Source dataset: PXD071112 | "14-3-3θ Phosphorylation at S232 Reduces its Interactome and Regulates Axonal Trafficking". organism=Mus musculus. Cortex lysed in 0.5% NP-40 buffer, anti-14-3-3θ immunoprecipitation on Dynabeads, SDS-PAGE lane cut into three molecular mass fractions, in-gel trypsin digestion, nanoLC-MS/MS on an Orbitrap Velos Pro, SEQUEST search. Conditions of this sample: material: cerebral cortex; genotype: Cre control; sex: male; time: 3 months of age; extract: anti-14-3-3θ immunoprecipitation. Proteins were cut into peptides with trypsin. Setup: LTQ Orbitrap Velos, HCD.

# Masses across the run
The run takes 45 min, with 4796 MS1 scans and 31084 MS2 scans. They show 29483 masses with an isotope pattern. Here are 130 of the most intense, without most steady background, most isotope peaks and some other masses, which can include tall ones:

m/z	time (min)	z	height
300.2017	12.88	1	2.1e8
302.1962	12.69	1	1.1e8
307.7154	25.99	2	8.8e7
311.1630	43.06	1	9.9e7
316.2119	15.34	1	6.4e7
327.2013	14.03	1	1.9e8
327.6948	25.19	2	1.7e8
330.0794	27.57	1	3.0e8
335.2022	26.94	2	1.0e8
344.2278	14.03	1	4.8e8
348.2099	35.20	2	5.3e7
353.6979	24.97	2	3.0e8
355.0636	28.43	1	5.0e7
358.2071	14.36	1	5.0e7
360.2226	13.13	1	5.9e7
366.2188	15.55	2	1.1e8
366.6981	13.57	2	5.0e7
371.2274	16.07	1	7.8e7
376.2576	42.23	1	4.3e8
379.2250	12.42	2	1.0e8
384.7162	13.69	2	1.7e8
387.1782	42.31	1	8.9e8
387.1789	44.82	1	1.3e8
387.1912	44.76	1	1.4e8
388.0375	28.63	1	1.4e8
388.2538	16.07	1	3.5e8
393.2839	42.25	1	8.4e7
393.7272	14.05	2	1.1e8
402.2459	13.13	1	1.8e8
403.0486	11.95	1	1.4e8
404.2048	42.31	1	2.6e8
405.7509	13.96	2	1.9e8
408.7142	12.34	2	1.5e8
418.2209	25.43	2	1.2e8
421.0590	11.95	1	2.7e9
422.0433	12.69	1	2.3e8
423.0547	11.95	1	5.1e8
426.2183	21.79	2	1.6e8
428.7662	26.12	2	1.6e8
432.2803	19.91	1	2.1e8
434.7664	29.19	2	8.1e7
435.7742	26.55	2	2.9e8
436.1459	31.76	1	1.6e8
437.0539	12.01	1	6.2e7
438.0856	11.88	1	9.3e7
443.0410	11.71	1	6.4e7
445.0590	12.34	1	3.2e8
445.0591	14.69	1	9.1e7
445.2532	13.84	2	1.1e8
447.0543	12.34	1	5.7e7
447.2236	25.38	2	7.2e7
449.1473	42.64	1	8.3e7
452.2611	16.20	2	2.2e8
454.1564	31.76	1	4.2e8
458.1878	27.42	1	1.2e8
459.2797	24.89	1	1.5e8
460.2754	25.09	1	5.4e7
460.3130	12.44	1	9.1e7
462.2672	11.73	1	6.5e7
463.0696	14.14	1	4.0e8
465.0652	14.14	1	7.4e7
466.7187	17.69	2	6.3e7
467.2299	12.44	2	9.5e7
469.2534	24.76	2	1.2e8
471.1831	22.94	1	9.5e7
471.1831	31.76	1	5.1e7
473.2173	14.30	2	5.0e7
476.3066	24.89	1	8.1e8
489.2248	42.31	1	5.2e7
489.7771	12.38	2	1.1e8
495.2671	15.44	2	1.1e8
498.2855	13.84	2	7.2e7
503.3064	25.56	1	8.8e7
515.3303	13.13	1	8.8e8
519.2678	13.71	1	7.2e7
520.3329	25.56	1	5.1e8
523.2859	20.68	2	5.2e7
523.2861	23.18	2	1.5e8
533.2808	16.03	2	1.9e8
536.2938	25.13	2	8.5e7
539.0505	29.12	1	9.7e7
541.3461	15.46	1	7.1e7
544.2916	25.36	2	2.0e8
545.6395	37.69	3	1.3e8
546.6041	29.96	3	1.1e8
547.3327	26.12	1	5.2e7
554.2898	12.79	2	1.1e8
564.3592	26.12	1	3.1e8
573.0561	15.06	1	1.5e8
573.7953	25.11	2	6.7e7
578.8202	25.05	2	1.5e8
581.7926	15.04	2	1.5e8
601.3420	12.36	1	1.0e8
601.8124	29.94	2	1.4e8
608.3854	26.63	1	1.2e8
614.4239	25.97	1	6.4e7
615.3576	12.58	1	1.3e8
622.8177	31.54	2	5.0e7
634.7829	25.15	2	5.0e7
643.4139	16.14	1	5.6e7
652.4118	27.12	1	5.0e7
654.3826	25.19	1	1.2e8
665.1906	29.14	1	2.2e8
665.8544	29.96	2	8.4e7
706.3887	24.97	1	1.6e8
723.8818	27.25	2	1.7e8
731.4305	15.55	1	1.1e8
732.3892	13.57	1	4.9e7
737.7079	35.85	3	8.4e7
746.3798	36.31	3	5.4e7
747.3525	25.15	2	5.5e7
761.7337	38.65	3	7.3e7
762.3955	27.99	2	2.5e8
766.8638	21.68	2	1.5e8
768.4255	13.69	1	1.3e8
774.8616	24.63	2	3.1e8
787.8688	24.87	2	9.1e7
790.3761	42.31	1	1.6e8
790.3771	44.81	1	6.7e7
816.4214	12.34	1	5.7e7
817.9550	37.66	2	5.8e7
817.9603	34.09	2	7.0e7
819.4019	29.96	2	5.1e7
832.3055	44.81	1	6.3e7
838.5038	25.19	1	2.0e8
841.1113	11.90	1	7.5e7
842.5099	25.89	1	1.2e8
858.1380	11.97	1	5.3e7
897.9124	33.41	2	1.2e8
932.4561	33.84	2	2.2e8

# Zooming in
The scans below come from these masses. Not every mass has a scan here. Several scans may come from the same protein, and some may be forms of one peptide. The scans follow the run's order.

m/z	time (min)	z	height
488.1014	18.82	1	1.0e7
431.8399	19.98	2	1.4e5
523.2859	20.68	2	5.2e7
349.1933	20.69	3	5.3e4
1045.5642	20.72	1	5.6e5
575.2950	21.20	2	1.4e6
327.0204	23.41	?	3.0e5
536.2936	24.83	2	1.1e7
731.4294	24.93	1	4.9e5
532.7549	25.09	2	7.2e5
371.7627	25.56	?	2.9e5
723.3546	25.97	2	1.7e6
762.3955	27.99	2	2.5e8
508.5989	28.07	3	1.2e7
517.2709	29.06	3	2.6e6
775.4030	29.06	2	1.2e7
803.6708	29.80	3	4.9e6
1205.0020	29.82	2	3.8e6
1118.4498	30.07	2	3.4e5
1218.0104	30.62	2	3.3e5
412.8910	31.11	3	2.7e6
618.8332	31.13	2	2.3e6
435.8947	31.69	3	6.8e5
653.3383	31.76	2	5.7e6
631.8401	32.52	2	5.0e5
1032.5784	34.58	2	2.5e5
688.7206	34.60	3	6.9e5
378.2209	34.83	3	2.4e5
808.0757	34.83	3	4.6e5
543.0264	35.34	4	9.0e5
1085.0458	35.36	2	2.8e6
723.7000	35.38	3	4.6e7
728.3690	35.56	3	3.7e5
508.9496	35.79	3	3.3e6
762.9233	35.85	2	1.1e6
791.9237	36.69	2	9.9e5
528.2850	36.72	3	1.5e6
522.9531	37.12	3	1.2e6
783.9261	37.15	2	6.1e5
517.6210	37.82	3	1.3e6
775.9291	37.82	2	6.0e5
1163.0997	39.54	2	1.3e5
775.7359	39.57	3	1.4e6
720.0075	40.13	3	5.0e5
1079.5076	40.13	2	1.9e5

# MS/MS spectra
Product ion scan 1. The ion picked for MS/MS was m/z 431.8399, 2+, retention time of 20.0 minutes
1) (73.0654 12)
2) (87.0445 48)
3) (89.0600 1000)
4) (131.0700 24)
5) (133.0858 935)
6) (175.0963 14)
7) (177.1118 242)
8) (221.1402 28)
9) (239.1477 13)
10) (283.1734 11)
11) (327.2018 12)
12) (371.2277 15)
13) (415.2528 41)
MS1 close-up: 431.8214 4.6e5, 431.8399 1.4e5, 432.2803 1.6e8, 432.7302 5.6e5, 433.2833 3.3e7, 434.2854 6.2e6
Matched peaks: -
Rank 1: none found

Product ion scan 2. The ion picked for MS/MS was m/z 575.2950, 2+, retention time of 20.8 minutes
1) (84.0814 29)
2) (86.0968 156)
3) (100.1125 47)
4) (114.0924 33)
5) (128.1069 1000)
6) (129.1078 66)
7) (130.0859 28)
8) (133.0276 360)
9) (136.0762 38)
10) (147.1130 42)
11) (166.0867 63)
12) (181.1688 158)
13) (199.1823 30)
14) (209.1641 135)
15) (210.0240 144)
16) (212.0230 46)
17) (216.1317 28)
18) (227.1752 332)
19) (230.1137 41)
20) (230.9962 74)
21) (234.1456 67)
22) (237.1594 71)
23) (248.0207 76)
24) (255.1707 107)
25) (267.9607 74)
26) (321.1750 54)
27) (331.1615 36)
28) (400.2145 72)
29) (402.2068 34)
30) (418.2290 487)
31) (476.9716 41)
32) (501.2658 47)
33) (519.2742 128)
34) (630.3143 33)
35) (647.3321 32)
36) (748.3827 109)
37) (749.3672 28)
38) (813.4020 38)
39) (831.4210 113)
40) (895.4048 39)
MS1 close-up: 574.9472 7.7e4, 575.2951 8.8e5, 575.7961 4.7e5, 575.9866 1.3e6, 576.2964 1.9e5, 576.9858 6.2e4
Matched peaks: 84.0814: immonium K-NH3, 86.0968: immonium L/I, 128.1069: a1, 130.0859: y1-NH3, 147.1130: y1, 216.1317: y2-H2O, 227.1752: a2, 230.1137: internal-TQ, 234.1456: y2, 237.1594: b2-H2O, 255.1707: b2, 321.1750: y3, 331.1615: internal-TQT, 400.2145: y4-H2O, 402.2068: b3, 418.2290: y4, 501.2658: y5-H2O, 519.2742: y5, 630.3143: y6-NH3, 647.3321: y6, 748.3827: y7, 831.4210: y8-CH4SO, 895.4048: y8
Rank 1: (+42.01)-IVM(+15.99)TQTPSSK - 99%

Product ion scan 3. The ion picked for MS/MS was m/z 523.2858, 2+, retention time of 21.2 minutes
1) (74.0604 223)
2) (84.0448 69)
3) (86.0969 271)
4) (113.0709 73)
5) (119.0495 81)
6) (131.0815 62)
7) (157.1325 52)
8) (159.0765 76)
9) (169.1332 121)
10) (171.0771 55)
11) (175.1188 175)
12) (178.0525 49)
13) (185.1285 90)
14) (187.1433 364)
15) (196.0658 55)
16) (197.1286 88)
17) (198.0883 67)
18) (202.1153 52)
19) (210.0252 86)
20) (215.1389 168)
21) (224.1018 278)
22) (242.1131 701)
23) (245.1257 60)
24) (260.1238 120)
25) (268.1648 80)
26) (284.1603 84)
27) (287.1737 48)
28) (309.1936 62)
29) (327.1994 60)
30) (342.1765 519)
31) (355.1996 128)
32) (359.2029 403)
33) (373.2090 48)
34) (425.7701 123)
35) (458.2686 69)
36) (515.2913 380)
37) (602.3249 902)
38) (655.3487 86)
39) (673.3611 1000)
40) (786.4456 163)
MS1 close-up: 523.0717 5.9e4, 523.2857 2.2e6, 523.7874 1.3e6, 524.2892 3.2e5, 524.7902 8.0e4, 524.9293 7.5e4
Matched peaks: 74.0604: immonium T, 86.0969: immonium L/I, 131.0815: a2, 157.1325: internal-LA-CO, 159.0765: b2, 169.1332: internal-VP-CO, 175.1188: y1, 185.1285: internal-LA, 187.1433: internal-TL-CO, 197.1286: internal-VP, 215.1389: internal-TL, 242.1131: b3-H2O, 245.1257: y2-NH3, 260.1238: b3, 284.1603: internal-VPS, 342.1765: y3-NH3, 355.1996: b4-H2O, 359.2029: y3, 373.2090: b4, 458.2686: y4, 515.2913: y5, 602.3249: y6, 655.3487: y7-H2O, 673.3611: y7, 786.4456: y8
Rank 1: ASTLASGVPSR - 99%

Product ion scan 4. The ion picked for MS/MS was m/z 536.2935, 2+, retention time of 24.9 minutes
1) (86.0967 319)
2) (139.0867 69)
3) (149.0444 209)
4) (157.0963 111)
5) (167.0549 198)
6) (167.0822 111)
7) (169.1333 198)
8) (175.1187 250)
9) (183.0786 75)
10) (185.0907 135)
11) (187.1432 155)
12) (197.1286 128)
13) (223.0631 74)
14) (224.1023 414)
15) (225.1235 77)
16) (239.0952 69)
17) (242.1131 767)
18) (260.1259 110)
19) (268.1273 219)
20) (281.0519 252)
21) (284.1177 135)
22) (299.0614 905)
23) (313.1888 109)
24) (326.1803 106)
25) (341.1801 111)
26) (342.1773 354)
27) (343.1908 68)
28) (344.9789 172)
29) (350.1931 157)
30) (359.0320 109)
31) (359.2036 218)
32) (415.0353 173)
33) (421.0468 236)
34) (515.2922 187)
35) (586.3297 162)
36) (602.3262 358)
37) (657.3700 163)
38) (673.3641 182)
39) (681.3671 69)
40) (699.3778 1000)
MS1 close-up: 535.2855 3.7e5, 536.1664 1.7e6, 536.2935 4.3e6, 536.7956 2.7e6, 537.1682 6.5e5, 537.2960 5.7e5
Matched peaks: 86.0967: immonium L/I, 157.0963: a2, 167.0822: b2-H2O, 175.1187: y1, 185.0907: b2, 268.1273: b3-H2O, 341.1801: internal-SGVP, 342.1773: y3-NH3, 359.2036: y3, 515.2922: y5, 602.3262: y6, 673.3641: y7
Rank 1: (+26.02)-ASTLASGVPSR - 45%

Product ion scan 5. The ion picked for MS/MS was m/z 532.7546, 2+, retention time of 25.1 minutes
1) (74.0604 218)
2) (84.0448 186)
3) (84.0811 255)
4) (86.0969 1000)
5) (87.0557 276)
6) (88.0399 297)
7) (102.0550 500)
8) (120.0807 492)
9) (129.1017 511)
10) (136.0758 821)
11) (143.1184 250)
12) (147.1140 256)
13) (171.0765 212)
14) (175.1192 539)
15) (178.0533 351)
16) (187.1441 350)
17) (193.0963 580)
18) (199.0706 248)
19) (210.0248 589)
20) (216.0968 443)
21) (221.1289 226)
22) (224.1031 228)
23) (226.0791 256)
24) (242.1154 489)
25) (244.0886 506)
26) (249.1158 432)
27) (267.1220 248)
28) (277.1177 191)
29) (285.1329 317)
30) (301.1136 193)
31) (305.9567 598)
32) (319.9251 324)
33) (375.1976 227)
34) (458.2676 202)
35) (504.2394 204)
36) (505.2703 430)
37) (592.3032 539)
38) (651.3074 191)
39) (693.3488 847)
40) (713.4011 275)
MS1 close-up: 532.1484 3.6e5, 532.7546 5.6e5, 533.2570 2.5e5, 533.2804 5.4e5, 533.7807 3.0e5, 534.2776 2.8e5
Matched peaks: 84.0448: immonium E-H2O, 84.0811: immonium K-NH3, 86.0969: immonium L/I, 87.0557: a1, 102.0550: immonium E, 120.0807: immonium F, 129.1017: y1-H2O, 147.1140: y1, 216.0968: a2, 226.0791: b2-H2O, 244.0886: b2, 301.1136: b3, 375.1976: y3, 504.2394: y4, 651.3074: y5
Rank 1: NEGLFENNK - 99%
Protein: MORN repeat-containing protein 4 (Morn4, Q6PGF2)

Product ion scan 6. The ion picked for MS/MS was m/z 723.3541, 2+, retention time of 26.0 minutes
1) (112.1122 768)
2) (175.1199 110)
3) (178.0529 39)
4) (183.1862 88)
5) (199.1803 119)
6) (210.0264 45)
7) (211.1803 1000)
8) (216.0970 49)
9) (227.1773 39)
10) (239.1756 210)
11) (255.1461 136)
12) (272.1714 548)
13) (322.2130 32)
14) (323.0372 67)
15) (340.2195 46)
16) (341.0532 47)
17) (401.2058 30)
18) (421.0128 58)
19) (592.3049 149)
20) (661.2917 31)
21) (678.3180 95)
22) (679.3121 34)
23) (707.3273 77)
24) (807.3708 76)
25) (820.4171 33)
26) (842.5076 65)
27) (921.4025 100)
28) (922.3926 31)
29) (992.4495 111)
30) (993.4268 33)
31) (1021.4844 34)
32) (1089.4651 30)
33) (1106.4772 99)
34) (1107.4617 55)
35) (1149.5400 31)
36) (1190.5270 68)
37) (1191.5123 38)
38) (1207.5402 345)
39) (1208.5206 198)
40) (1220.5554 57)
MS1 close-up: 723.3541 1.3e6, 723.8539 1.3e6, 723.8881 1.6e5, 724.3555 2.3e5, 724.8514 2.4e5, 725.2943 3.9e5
Matched peaks: 175.1199: y1, 211.1803: a2, 216.0970: internal-TN, 239.1756: b2, 255.1461: y2-NH3, 272.1714: y2, 322.2130: b3-H2O, 340.2195: b3, 661.2917: y5-NH3, 678.3180: y5, 807.3708: y6, 921.4025: y7, 992.4495: y8, 1089.4651: y9-NH3, 1106.4772: y9, 1190.5270: y10-NH3, 1207.5402: y10
Rank 1: (+26.02)-VITNANENYEPR - 85%
Protein: Complement C1q subcomponent subunit B (C1qb, P14106)

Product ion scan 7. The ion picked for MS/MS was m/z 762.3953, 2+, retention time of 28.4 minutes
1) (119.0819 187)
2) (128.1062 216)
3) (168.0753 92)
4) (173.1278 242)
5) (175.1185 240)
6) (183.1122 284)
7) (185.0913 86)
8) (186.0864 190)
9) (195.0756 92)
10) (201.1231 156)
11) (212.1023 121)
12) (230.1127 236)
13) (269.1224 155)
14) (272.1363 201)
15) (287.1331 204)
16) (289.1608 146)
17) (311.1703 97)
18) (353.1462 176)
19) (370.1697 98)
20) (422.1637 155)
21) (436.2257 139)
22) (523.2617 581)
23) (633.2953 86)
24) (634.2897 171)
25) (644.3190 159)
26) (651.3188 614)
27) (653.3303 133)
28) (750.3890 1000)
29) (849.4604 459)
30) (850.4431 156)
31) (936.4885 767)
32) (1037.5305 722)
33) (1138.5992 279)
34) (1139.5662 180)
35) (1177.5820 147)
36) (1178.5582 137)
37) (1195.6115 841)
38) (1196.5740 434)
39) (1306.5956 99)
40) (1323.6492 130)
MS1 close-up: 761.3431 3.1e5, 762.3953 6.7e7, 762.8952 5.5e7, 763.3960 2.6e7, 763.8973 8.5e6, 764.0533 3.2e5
Matched peaks: 173.1278: a2, 175.1185: y1, 183.1122: b2-H2O, 186.0864: internal-QG, 201.1231: b2, 212.1023: internal-TQ-H2O, 230.1127: internal-TQ, 269.1224: internal-TQG-H2O, 272.1363: y2-NH3, 287.1331: internal-TQG, 289.1608: y2, 311.1703: b3-H2O, 436.2257: y3, 523.2617: y4, 634.2897: y5-NH3, 651.3188: y5, 653.3303: y12-H2O^2, 750.3890: y6, 849.4604: y7, 936.4885: y8, 1037.5305: y9, 1138.5992: y10, 1177.5820: y11-H2O, 1195.6115: y11, 1323.6492: y12
Rank 1: VTQGTTSVVQSFNR - 99%

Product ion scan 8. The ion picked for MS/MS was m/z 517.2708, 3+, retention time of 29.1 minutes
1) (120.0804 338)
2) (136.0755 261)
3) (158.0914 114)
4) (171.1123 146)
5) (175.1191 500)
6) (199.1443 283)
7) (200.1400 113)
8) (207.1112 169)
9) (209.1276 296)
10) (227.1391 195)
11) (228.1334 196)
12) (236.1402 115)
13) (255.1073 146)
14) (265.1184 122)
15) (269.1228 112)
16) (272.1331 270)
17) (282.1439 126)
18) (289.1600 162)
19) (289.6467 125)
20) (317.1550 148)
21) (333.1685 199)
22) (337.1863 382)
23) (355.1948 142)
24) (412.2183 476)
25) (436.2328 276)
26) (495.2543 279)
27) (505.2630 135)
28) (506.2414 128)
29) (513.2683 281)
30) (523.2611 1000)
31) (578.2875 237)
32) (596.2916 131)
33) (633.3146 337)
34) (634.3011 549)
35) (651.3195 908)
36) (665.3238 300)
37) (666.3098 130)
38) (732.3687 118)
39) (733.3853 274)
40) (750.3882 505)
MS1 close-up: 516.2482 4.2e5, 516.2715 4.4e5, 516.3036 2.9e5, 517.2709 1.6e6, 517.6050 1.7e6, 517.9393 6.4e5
Compared with scan 7, the neutral mass is about 26.01 Da heavier. The peaks in common include that scan's y1, y2, y3, y4, y5 and y6. Shifted by that mass: scan 7's b2 to 227.1391.
Matched peaks: 120.0804: immonium F, 158.0914: y1-NH3, 175.1191: y1, 199.1443: a2, 200.1400: internal-VQ-CO, 209.1276: b2-H2O, 227.1391: b2, 228.1334: internal-VQ, 272.1331: y2-NH3, 289.1600: y2, 317.1550: y5-H2O^2, 337.1863: b3-H2O, 355.1948: b3, 412.2183: b4, 436.2328: y3, 495.2543: b5-H2O, 506.2414: y4-NH3, 513.2683: b5, 523.2611: y4, 633.3146: y5-H2O, 634.3011: y5-NH3, 651.3195: y5, 732.3687: y6-H2O, 750.3882: y6
Rank 1: (+26.02)-VTQGTTSVVQSFNR - 90%

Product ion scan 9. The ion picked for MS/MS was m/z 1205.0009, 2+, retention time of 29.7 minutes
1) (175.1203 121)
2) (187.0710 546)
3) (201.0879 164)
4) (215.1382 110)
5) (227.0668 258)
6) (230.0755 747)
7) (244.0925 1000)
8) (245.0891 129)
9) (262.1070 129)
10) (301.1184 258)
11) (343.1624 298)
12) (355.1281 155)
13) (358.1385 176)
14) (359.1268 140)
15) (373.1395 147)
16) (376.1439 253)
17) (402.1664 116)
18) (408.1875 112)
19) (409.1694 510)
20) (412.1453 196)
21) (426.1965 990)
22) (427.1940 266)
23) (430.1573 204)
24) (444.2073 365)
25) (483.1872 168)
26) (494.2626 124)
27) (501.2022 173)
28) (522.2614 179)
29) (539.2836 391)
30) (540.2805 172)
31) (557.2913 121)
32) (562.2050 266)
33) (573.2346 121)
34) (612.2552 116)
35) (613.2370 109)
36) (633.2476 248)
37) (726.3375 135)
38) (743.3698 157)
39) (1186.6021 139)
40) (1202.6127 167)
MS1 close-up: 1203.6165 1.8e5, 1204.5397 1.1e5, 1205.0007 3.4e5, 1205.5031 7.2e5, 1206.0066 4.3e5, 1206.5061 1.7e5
Matched peaks: 187.0710: internal-GE, 201.0879: internal-EA, 215.1382: internal-LT, 230.0755: b2, 244.0925: y2-H2O, 262.1070: y2, 301.1184: y3-H2O, 343.1624: b3, 358.1385: y4-H2O, 359.1268: y4-NH3, 376.1439: y4, 426.1965: b4-H2O, 430.1573: internal-QGDE, 444.2073: b4, 539.2836: b5-H2O, 557.2913: b5, 562.2050: y6, 633.2476: y7, 726.3375: b6-NH3, 743.3698: b6
Rank 1: DNLTLWTSDTQGDEAEAGEGGEN - 90%
Protein: 14-3-3 protein zeta/delta (Ywhaz, P63101)

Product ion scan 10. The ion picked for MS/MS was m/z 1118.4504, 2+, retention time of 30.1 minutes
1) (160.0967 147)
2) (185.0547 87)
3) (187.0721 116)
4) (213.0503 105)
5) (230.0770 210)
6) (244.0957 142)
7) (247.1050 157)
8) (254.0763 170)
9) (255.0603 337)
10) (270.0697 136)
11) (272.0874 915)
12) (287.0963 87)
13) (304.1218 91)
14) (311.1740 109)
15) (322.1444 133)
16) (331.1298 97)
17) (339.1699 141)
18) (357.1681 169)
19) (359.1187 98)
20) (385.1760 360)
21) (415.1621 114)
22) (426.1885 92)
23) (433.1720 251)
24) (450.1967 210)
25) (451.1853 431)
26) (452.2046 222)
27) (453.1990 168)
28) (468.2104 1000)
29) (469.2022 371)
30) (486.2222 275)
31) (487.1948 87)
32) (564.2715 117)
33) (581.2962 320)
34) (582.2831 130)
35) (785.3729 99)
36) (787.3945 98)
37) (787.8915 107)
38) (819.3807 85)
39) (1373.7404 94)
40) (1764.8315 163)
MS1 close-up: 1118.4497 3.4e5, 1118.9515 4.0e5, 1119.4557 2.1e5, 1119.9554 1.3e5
Matched peaks: 187.0721: internal-GE, 230.0770: y2-NH3, 244.0957: a2, 247.1050: y2, 254.0763: b2-H2O, 255.0603: b2-NH3, 272.0874: b2, 287.0963: y3-NH3, 304.1218: y3, 359.1187: internal-QDD, 385.1760: b3, 415.1621: y4-H2O, 433.1720: y4, 468.2104: b4-H2O, 469.2022: b4-NH3, 486.2222: b4, 581.2962: b5-H2O, 582.2831: b5-NH3, 785.3729: b6
Rank 1: (+42.01)-DNLTLWTSDQQDDDGGEGNN - 40%
Protein: 14-3-3 protein gamma (Ywhag, P61982), if the peptide is right

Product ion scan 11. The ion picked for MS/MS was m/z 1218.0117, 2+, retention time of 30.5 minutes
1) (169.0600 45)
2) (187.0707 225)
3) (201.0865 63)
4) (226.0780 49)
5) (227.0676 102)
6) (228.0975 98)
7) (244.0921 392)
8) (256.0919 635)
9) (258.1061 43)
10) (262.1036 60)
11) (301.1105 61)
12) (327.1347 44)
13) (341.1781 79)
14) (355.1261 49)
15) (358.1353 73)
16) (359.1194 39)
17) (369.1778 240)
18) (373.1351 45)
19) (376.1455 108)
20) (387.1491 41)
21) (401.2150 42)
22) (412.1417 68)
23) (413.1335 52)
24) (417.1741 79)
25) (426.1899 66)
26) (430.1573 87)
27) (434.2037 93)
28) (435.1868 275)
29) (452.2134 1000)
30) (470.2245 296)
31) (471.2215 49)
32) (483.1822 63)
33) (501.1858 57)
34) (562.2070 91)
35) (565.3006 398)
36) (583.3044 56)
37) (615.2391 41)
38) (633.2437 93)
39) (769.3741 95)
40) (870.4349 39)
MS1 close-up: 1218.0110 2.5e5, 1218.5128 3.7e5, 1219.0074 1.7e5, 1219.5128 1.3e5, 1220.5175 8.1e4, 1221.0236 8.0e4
Matched peaks: 169.0600: internal-GE-H2O, 187.0707: internal-GE, 201.0865: internal-EA, 228.0975: a2, 244.0921: y2-H2O, 256.0919: b2, 258.1061: internal-EAG, 262.1036: y2, 301.1105: y3-H2O, 341.1781: a3, 358.1353: y4-H2O, 359.1194: y4-NH3, 369.1778: b3, 373.1351: internal-GDEA, 376.1455: y4, 387.1491: internal-EAGE, 401.2150: internal-TLW, 430.1573: internal-QGDE, 452.2134: b4-H2O, 470.2245: b4, 562.2070: y6, 565.3006: b5-H2O, 583.3044: b5, 615.2391: y7-H2O, 633.2437: y7, 769.3741: b6, 870.4349: b7
Rank 1: (+26.02)-DNLTLWTSDTQGDEAEAGEGGEN - 40%
Protein: 14-3-3 protein zeta/delta (Ywhaz, P63101), if the peptide is right

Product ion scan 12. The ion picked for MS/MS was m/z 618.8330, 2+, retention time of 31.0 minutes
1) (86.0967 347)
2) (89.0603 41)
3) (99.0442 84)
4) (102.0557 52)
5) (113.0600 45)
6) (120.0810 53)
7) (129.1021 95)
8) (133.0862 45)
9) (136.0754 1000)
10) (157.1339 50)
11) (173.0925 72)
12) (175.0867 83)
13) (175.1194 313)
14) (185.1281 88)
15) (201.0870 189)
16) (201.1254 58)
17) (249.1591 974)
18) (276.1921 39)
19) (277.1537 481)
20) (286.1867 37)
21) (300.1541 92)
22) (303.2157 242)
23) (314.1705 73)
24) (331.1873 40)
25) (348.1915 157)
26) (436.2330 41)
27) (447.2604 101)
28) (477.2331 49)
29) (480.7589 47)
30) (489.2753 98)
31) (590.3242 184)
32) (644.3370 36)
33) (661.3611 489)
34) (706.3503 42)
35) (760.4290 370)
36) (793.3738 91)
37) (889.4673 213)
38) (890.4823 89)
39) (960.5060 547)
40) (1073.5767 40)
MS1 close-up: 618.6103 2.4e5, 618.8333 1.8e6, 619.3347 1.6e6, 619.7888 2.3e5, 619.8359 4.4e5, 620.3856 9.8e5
Matched peaks: 86.0967: immonium L/I, 102.0557: immonium E, 136.0754: immonium Y, 157.1339: internal-LA-CO, 173.0925: internal-AT, 175.1194: y1, 185.1281: internal-LA, 201.0870: internal-AE, 249.1591: a2, 277.1537: b2, 286.1867: y2-NH3, 300.1541: internal-AEV, 303.2157: y2, 314.1705: internal-LAE, 331.1873: y6^2, 348.1915: b3, 436.2330: y8-H2O^2, 477.2331: b4, 480.7589: y9^2, 489.2753: y4, 590.3242: y5, 644.3370: y6-NH3, 661.3611: y6, 760.4290: y7, 889.4673: y8, 960.5060: y9, 1073.5767: y10
Rank 1: YLAEVATGEKR - 99%
Protein: 14-3-3 protein gamma (Ywhag, P61982)

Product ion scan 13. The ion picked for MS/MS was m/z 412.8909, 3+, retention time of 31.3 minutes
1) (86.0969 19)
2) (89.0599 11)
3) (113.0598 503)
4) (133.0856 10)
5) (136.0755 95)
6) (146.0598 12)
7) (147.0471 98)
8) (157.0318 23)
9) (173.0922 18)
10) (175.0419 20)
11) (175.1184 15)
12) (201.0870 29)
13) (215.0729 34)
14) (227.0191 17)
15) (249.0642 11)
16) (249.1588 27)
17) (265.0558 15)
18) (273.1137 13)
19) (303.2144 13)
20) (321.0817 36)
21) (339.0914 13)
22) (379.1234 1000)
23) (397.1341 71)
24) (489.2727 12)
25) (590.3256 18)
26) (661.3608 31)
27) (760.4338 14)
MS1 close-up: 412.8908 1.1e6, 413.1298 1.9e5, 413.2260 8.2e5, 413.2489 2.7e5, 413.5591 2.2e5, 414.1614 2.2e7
The same neutral mass as scan 12, at another charge and at about the same time. The peaks in common include scan 12's y1, y2, y4, y5, y6 and y7.
Matched peaks: 86.0969: immonium L/I, 136.0755: immonium Y, 175.1184: y1, 249.1588: a2, 303.2144: y2, 489.2727: y4, 590.3256: y5, 661.3608: y6, 760.4338: y7
Rank 1: YLAEVATGEKR - 90%
Protein: 14-3-3 protein gamma (Ywhag, P61982)

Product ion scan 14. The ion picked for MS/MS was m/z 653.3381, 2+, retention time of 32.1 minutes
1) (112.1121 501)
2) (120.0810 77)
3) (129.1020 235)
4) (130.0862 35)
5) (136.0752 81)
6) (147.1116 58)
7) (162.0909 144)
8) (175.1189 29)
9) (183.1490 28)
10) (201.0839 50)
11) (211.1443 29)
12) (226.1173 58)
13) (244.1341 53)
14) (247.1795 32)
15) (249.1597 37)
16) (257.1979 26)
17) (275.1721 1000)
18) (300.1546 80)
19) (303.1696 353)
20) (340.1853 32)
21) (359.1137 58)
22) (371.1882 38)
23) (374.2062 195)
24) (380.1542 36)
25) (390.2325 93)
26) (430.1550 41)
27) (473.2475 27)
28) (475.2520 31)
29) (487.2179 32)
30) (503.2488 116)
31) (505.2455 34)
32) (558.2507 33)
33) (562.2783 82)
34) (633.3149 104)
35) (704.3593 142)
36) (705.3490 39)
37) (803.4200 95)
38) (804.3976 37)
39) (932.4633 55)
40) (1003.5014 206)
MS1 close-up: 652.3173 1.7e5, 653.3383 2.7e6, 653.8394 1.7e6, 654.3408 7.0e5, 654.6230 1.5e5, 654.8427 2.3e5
Matched peaks: 129.1020: y1-H2O, 130.0862: y1-NH3, 136.0752: immonium Y, 147.1116: y1, 162.0909: a1, 201.0839: internal-AE, 257.1979: y2-H2O, 275.1721: a2, 300.1546: internal-AEV, 303.1696: b2, 371.1882: internal-AEVA, 374.2062: b3, 390.2325: y3, 475.2520: a4, 503.2488: b4, 562.2783: y5, 633.3149: y6, 704.3593: y7, 803.4200: y8, 932.4633: y9, 1003.5014: y10
Rank 1: (+26.02)-YLAEVAAGDDKK - 85%
Protein: 14-3-3 protein zeta/delta (Ywhaz, P63101)

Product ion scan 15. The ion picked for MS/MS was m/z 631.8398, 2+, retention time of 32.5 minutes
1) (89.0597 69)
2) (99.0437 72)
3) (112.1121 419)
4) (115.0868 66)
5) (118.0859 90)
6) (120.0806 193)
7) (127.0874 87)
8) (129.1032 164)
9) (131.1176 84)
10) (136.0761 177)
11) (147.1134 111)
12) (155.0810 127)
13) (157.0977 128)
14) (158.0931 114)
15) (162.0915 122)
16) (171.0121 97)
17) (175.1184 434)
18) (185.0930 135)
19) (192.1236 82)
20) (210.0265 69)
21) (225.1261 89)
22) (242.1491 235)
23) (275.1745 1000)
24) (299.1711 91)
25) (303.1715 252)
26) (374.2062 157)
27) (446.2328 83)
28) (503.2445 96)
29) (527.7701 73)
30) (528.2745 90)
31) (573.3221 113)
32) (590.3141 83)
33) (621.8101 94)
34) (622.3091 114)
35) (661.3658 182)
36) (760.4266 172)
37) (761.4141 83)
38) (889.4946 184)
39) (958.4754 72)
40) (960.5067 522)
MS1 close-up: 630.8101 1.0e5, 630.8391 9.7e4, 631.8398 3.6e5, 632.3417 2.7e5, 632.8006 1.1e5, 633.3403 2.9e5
Compared with scan 12, the neutral mass is about 26.01 Da heavier. Shared peaks include that scan's y1, y5, y6, y7 and y9. Shifted by that mass: that scan's b2 to 303.1715, b3 to 374.2062, b4 to 503.2445.
Matched peaks: 136.0761: immonium Y, 158.0931: y1-NH3, 162.0915: a1, 175.1184: y1, 275.1745: a2, 303.1715: b2, 374.2062: b3, 503.2445: b4, 590.3141: y5, 661.3658: y6, 760.4266: y7, 960.5067: y9
Rank 1: (+26.02)-YLAEVATGEKR - 80%
Protein: 14-3-3 protein gamma (Ywhag, P61982), if the peptide is right

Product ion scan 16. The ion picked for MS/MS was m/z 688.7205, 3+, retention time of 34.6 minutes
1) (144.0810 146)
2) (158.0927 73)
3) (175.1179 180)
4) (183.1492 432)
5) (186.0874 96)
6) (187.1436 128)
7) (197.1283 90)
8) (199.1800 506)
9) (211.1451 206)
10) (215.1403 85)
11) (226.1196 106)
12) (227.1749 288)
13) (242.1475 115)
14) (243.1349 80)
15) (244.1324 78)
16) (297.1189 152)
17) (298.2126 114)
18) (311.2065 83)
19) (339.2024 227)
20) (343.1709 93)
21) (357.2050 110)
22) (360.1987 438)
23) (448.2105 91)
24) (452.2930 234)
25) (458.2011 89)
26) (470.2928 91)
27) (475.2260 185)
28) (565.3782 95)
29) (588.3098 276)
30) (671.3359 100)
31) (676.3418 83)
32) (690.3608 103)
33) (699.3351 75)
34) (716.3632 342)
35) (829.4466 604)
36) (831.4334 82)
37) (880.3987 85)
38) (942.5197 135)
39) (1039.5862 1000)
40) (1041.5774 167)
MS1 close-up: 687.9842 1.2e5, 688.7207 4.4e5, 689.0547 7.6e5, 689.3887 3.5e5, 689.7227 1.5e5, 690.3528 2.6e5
Matched peaks: 158.0927: y1-NH3, 175.1179: y1, 183.1492: internal-PI-CO, 186.0874: internal-NA, 187.1436: internal-TI-CO, 197.1283: internal-TI-H2O, 199.1800: a2, 211.1451: internal-PI, 215.1403: internal-TI, 226.1196: internal-QP, 227.1749: b2, 242.1475: internal-LQ, 243.1349: internal-IE, 298.2126: b3, 339.2024: internal-QPI, 343.1709: y3-NH3, 360.1987: y3, 452.2930: b5-H2O, 458.2011: y4-NH3, 470.2928: b5, 475.2260: y4, 565.3782: b6-H2O, 588.3098: y5, 699.3351: y6-NH3, 716.3632: y6, 829.4466: y7, 942.5197: y8, 1039.5862: y9
Rank 1: IIAATIENAQPILQIDNAR - 99%
Protein: Keratin, type I cytoskeletal 16 (KRT16, P08779, Homo sapiens) (or a close relative), a common contaminant

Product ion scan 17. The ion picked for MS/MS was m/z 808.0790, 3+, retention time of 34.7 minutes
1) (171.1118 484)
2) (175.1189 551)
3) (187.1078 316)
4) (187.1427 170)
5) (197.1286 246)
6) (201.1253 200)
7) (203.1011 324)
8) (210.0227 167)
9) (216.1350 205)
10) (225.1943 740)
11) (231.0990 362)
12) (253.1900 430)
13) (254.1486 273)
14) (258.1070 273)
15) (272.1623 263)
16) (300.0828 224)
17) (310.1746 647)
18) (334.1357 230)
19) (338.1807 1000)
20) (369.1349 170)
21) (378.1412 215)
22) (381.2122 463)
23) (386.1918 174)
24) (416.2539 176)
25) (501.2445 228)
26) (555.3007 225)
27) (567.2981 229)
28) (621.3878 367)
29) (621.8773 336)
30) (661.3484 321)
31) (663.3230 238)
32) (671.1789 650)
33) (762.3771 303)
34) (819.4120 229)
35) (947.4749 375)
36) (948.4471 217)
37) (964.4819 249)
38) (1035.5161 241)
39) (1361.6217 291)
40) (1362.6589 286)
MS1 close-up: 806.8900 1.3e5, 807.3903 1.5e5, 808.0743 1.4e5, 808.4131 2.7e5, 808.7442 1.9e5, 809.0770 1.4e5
Matched peaks: -
Rank 1: unassigned

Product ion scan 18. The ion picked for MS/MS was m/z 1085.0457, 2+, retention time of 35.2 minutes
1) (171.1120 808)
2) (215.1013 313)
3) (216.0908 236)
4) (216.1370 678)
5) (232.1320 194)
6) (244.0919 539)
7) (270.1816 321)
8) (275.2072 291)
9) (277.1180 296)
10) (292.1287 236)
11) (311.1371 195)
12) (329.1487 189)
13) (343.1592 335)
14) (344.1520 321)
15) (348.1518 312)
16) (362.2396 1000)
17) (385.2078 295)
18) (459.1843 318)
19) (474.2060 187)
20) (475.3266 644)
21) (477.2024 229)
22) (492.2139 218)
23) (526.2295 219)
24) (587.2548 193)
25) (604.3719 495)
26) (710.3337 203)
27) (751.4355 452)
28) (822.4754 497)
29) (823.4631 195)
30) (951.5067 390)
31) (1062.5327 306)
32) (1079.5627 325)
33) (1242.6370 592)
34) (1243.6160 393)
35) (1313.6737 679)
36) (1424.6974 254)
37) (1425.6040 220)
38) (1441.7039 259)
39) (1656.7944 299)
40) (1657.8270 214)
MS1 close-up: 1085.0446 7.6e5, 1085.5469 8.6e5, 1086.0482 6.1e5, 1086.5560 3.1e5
Matched peaks: 171.1120: b2, 215.1013: internal-VD, 244.0919: internal-DQ, 270.1816: b3, 275.2072: y2, 277.1180: internal-FE, 292.1287: internal-YQ, 343.1592: internal-VDQ, 362.2396: y3, 385.2078: b4, 459.1843: internal-DQSQ, 475.3266: y4, 604.3719: y5, 710.3337: b7-H2O, 751.4355: y6, 822.4754: y7, 951.5067: y8, 1062.5327: y9-NH3, 1079.5627: y9, 1242.6370: y10, 1313.6737: y11, 1424.6974: y12-NH3, 1441.7039: y12, 1656.7944: y14
Rank 1: GIVDQSQQAYQEAFEISKK - 99%
Protein: 14-3-3 protein zeta/delta (Ywhaz, P63101)

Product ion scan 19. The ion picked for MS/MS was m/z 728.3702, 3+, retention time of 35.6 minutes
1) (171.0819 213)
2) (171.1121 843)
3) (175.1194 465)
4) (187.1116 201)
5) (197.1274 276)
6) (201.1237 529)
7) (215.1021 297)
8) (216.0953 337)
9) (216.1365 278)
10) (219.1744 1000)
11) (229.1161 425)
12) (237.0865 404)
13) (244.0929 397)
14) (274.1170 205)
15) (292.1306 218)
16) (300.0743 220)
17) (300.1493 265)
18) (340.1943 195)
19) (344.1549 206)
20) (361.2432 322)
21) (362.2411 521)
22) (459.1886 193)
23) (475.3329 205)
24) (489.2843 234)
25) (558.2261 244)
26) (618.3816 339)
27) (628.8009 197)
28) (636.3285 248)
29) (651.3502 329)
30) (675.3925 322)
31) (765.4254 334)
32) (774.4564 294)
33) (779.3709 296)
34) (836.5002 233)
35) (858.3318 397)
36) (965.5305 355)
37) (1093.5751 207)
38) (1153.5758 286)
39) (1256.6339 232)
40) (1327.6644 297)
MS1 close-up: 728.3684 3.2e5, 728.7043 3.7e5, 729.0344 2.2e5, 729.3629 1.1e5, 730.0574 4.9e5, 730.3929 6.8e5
Compared with scan 18, the neutral mass is about 14.01 Da heavier. Recurring here: scan 18's b2, y3 and y4. Shifted by that mass: scan 18's y5 to 618.3816, y7 to 836.5002, y8 to 965.5305, y9 to 1093.5751, y10 to 1256.6339.
Matched peaks: 171.1121: b2, 344.1549: internal-QSQ, 362.2411: y3, 475.3329: y4, 618.3816: y5, 836.5002: y7, 965.5305: y8, 1093.5751: y9, 1256.6339: y10, 1327.6644: y11
Rank 1: GIVDQSQQAYQEAFE(+14.02)ISKK - 90%
Protein: 14-3-3 protein zeta/delta (Ywhaz, P63101)

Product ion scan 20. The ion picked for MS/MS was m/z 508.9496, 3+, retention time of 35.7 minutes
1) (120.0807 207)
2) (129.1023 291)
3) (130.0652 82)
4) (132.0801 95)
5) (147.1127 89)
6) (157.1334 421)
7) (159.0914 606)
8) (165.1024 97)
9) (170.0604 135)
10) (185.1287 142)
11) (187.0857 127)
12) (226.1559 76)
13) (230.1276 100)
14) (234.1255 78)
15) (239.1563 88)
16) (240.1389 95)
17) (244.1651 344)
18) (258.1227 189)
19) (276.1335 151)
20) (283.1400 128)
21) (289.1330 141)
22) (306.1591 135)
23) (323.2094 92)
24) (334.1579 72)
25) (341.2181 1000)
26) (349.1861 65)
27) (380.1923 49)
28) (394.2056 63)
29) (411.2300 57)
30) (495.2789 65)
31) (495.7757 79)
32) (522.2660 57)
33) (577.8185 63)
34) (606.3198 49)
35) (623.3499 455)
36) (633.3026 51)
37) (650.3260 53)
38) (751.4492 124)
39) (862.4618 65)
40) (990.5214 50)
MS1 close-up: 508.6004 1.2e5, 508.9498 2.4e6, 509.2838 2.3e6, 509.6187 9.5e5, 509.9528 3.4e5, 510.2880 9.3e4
Matched peaks: 120.0807: immonium F, 129.1023: y1-H2O, 147.1127: y1, 157.1334: a2, 159.0914: immonium W, 185.1287: b2, 226.1559: y2-H2O, 230.1276: internal-AW-CO, 244.1651: y2, 258.1227: internal-AW, 276.1335: internal-FQ, 283.1400: internal-PGQ, 323.2094: y3-H2O, 341.2181: y3, 380.1923: internal-PGQP, 495.7757: y9-NH3^2, 577.8185: y10^2, 606.3198: y6-NH3, 623.3499: y6, 751.4492: y7
Rank 1: LAWFQQKPGQPPK - 99%

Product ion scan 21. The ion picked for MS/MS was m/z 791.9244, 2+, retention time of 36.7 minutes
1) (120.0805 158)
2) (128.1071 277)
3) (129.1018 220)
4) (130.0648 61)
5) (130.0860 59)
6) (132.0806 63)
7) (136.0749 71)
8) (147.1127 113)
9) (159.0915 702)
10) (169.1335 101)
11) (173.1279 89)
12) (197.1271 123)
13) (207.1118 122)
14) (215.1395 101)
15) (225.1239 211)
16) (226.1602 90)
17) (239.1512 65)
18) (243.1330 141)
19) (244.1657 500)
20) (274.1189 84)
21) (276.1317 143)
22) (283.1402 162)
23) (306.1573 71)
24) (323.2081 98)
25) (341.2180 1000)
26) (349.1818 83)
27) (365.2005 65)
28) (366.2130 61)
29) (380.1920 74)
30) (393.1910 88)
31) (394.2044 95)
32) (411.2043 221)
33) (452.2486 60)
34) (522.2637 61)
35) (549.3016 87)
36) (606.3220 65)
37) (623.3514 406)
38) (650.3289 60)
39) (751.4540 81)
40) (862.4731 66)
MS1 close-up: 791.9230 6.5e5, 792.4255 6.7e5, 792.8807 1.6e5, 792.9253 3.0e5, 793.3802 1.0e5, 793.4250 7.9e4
Matched peaks: 120.0805: immonium F, 128.1071: a1, 129.1018: y1-H2O, 130.0860: y1-NH3, 147.1127: y1, 159.0915: immonium W, 215.1395: a2, 225.1239: b2-H2O, 243.1330: b2, 244.1657: y2, 274.1189: internal-SW, 276.1317: internal-FQ, 283.1402: internal-PGQ, 323.2081: y3-H2O, 341.2180: y3, 380.1920: internal-PGQP, 411.2043: b3-H2O, 452.2486: y4-NH3, 606.3220: y6-NH3, 623.3514: y6, 862.4731: y8-NH3
Rank 1: (+42.01)-LSWFQQKPGQPPK - 90%

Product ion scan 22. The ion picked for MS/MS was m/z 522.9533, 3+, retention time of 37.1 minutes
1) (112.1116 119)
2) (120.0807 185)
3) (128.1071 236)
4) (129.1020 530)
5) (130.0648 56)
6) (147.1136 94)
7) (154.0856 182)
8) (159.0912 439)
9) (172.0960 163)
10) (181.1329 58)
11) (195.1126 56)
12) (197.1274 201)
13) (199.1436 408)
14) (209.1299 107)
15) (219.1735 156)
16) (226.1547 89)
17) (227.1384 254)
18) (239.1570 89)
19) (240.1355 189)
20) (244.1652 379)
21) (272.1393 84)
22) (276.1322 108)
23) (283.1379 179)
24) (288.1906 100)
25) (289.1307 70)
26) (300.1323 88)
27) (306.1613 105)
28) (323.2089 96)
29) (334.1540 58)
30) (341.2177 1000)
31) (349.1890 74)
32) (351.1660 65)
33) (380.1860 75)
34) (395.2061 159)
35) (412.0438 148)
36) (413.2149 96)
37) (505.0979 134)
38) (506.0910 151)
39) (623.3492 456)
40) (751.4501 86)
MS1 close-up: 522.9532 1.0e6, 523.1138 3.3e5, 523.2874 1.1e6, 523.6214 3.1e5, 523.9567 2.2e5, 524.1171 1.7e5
Relative to scan 20, the neutral mass is about 42.01 Da heavier. Recurring here: that scan's y1, y2, y3, y6 and y7. Shifted by that mass: that scan's b2 to 227.1384.
Matched peaks: 120.0807: immonium F, 128.1071: a1, 129.1020: y1-H2O, 147.1136: y1, 159.0912: immonium W, 195.1126: internal-PP, 199.1436: a2, 209.1299: b2-H2O, 226.1547: y2-H2O, 227.1384: b2, 244.1652: y2, 276.1322: internal-FQ, 283.1379: internal-PGQ, 306.1613: internal-WF-CO, 323.2089: y3-H2O, 334.1540: internal-WF, 341.2177: y3, 395.2061: b3-H2O, 413.2149: b3, 623.3492: y6, 751.4501: y7
Rank 1: (+42.01)-LAWFQQKPGQPPK - 85%

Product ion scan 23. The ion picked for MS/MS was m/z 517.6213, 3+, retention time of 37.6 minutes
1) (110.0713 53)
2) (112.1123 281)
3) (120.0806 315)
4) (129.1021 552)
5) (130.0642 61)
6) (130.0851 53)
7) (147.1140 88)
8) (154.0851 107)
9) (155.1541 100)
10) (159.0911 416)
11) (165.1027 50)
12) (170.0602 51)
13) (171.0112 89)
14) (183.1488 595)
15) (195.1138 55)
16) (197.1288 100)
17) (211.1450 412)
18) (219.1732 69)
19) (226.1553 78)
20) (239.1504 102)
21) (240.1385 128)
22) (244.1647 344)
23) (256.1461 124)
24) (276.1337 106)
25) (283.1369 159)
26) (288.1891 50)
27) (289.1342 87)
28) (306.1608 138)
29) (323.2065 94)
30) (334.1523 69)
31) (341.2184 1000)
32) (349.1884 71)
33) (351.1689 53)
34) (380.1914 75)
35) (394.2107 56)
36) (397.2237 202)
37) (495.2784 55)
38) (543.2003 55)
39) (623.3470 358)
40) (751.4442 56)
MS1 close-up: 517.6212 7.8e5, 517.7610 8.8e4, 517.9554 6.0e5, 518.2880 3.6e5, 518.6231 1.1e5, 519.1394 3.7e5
Relative to scan 20, this peptide measures about 26.02 Da heavier. Recurring here: that scan's y1, y2, y3, y6 and y7. Shifted by that mass: that scan's b2 to 211.1450.
Matched peaks: 112.1123: a1, 120.0806: immonium F, 129.1021: y1-H2O, 130.0851: y1-NH3, 147.1140: y1, 159.0911: immonium W, 183.1488: a2, 195.1138: internal-PP, 211.1450: b2, 226.1553: y2-H2O, 244.1647: y2, 276.1337: internal-FQ, 306.1608: internal-WF-CO, 323.2065: y3-H2O, 334.1523: internal-WF, 341.2184: y3, 380.1914: internal-PGQP, 397.2237: b3, 623.3470: y6, 751.4442: y7
Rank 1: (+26.02)-LAWFQQKPGQPPK - 85%

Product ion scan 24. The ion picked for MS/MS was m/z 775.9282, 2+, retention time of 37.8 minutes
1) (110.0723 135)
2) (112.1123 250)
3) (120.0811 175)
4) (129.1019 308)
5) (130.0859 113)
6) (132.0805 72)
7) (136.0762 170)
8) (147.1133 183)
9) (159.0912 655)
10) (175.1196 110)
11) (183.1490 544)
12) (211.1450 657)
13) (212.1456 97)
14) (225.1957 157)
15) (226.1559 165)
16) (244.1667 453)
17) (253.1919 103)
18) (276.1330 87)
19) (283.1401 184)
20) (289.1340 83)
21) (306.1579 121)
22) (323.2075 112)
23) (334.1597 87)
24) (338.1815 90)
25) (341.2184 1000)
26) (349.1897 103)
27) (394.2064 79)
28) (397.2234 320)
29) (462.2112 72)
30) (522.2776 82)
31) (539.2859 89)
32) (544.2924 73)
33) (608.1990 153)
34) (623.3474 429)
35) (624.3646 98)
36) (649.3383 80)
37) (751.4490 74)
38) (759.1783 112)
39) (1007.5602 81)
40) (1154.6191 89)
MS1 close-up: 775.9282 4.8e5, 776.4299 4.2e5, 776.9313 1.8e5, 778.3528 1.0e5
The same neutral mass as scan 23, in a different charge state and at about the same time. The peaks in common include that scan's b2, b3, y1, y2, y3, y6 and y7.
Matched peaks: 112.1123: a1, 120.0811: immonium F, 129.1019: y1-H2O, 130.0859: y1-NH3, 147.1133: y1, 159.0912: immonium W, 183.1490: a2, 211.1450: b2, 226.1559: y2-H2O, 244.1667: y2, 276.1330: internal-FQ, 283.1401: internal-PGQ, 323.2075: y3-H2O, 341.2184: y3, 397.2234: b3, 462.2112: internal-WFQ, 544.2924: b4, 623.3474: y6, 751.4490: y7, 1007.5602: y9, 1154.6191: y10
Rank 1: (+26.02)-LAWFQQKPGQPPK - 90%

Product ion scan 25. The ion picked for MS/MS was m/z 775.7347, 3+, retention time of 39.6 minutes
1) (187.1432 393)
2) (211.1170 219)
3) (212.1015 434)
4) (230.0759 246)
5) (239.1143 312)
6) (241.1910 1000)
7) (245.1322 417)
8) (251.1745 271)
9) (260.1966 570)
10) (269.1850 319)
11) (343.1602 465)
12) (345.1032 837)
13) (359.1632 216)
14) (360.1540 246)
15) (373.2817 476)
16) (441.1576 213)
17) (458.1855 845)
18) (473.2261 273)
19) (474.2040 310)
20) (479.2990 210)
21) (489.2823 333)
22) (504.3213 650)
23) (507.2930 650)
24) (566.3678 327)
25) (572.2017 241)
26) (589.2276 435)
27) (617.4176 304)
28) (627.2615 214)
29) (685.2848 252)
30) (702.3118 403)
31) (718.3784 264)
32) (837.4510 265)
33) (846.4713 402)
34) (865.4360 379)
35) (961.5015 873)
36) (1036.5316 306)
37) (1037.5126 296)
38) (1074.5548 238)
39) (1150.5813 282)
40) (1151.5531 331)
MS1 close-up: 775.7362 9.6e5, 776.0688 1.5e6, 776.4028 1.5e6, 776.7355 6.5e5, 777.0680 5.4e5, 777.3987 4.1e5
Matched peaks: 187.1432: y3^2, 211.1170: internal-TH-CO, 212.1015: internal-PN, 230.0759: internal-DN, 239.1143: internal-TH, 241.1910: a2, 245.1322: internal-IM, 251.1745: b2-H2O, 260.1966: y2, 269.1850: b2, 343.1602: internal-LDN, 345.1032: internal-DND, 373.2817: y3, 458.1855: internal-LDND, 474.2040: internal-NDIM, 479.2990: a4, 489.2823: b4-H2O, 504.3213: y4, 507.2930: b4, 617.4176: y5, 718.3784: b6, 846.4713: y7, 961.5015: y8, 1036.5316: b9, 1150.5813: b10
Rank 1: (+42.01)-IITHPNFNGNTLDNDIMLIK - 85%
Protein: Trypsin (P00761, Sus scrofa), a common contaminant

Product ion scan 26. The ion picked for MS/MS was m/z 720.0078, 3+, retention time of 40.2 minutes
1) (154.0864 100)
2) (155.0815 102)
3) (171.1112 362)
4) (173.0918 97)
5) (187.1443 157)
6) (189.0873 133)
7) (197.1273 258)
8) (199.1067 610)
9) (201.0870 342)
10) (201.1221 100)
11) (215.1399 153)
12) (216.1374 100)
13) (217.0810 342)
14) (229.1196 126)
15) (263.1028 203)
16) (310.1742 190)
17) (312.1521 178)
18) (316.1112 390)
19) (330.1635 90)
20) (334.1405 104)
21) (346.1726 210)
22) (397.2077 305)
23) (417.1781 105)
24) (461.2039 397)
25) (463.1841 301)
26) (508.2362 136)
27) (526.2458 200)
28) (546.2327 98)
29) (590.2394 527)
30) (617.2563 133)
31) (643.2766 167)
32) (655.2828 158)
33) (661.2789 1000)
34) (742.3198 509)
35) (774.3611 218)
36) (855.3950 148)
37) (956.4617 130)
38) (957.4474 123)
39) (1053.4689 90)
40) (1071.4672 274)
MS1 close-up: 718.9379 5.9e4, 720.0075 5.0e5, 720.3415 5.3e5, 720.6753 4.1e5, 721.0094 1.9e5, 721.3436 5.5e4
Matched peaks: 171.1112: a2, 173.0918: internal-EA-CO, 189.0873: internal-DT-CO, 199.1067: b2, 201.0870: internal-EA, 201.1221: internal-LS, 217.0810: internal-DT, 263.1028: internal-FD, 310.1742: y2, 312.1521: internal-LDT-H2O, 316.1112: internal-DEA, 330.1635: internal-LDT, 346.1726: b3, 397.2077: y3, 461.2039: b4, 508.2362: y4-H2O, 526.2458: y4, 590.2394: b5, 643.2766: b6-H2O, 655.2828: y5, 661.2789: b6, 742.3198: y6, 774.3611: b7, 855.3950: y7, 956.4617: y8, 1053.4689: y9-H2O, 1071.4672: y9
Rank 1: (+26.02)-TAFDEAIAELDTLSEESYK - 90%
Protein: 14-3-3 protein zeta/delta (Ywhaz, P63101)

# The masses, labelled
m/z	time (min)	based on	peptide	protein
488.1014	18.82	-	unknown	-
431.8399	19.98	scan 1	unknown	-
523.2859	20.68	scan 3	ASTLASGVPSR	-
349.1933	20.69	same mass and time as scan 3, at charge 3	ASTLASGVPSR	-
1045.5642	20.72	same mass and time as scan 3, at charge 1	ASTLASGVPSR	-
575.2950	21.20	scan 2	(+42.01)-IVM(+15.99)TQTPSSK	-
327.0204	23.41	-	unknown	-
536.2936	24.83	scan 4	(+26.02)-ASTLASGVPSR (only a guess)	-
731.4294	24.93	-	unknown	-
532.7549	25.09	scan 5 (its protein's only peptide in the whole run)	NEGLFENNK	Morn4 (rests on one peptide)
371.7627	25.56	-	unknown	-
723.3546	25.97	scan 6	(+26.02)-VITNANENYEPR	C1qb
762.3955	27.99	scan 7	VTQGTTSVVQSFNR	-
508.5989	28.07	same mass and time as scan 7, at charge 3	VTQGTTSVVQSFNR	-
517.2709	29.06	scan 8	(+26.02)-VTQGTTSVVQSFNR	-
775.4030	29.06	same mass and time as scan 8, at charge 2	(+26.02)-VTQGTTSVVQSFNR	-
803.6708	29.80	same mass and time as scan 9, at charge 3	DNLTLWTSDTQGDEAEAGEGGEN	Ywhaz
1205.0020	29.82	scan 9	DNLTLWTSDTQGDEAEAGEGGEN	Ywhaz
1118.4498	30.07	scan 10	(+42.01)-DNLTLWTSDQQDDDGGEGNN (only a guess)	Ywhag, if the peptide is right
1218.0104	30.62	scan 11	(+26.02)-DNLTLWTSDTQGDEAEAGEGGEN (only a guess)	Ywhaz, if the peptide is right
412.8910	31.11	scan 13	YLAEVATGEKR	Ywhag
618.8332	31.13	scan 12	YLAEVATGEKR	Ywhag
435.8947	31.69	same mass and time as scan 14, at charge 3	(+26.02)-YLAEVAAGDDKK	Ywhaz
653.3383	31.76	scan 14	(+26.02)-YLAEVAAGDDKK	Ywhaz
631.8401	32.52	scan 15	(+26.02)-YLAEVATGEKR (uncertain)	Ywhag, if the peptide is right
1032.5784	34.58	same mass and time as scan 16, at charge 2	IIAATIENAQPILQIDNAR	KRT16 of Homo sapiens (or a close relative), a contaminant
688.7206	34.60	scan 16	IIAATIENAQPILQIDNAR	KRT16 of Homo sapiens (or a close relative), a contaminant
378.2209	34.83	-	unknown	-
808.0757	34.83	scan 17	unknown	-
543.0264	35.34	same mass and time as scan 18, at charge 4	GIVDQSQQAYQEAFEISKK	Ywhaz
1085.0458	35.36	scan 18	GIVDQSQQAYQEAFEISKK	Ywhaz
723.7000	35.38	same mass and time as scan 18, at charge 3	GIVDQSQQAYQEAFEISKK	Ywhaz
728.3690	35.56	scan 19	GIVDQSQQAYQEAFE(+14.02)ISKK	Ywhaz
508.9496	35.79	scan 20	LAWFQQKPGQPPK	-
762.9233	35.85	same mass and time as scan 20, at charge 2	LAWFQQKPGQPPK	-
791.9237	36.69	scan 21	(+42.01)-LSWFQQKPGQPPK	-
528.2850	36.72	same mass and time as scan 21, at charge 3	(+42.01)-LSWFQQKPGQPPK	-
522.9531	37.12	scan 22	(+42.01)-LAWFQQKPGQPPK	-
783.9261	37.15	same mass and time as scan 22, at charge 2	(+42.01)-LAWFQQKPGQPPK	-
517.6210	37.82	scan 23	(+26.02)-LAWFQQKPGQPPK	-
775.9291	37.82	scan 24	(+26.02)-LAWFQQKPGQPPK	-
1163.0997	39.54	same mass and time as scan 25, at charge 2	(+42.01)-IITHPNFNGNTLDNDIMLIK	Trypsin (P00761) of Sus scrofa, a contaminant
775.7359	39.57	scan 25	(+42.01)-IITHPNFNGNTLDNDIMLIK	Trypsin (P00761) of Sus scrofa, a contaminant
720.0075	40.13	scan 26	(+26.02)-TAFDEAIAELDTLSEESYK	Ywhaz
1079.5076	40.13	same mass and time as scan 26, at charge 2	(+26.02)-TAFDEAIAELDTLSEESYK	Ywhaz

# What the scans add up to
- Scans 9, 14, 18, 19 and 26: 4 peptides of 14-3-3 protein zeta/delta (Ywhaz, P63101). These scans cover residues 128-158, 194-212 and 223-245 of its 245 residues. Scan 11 may belong here too.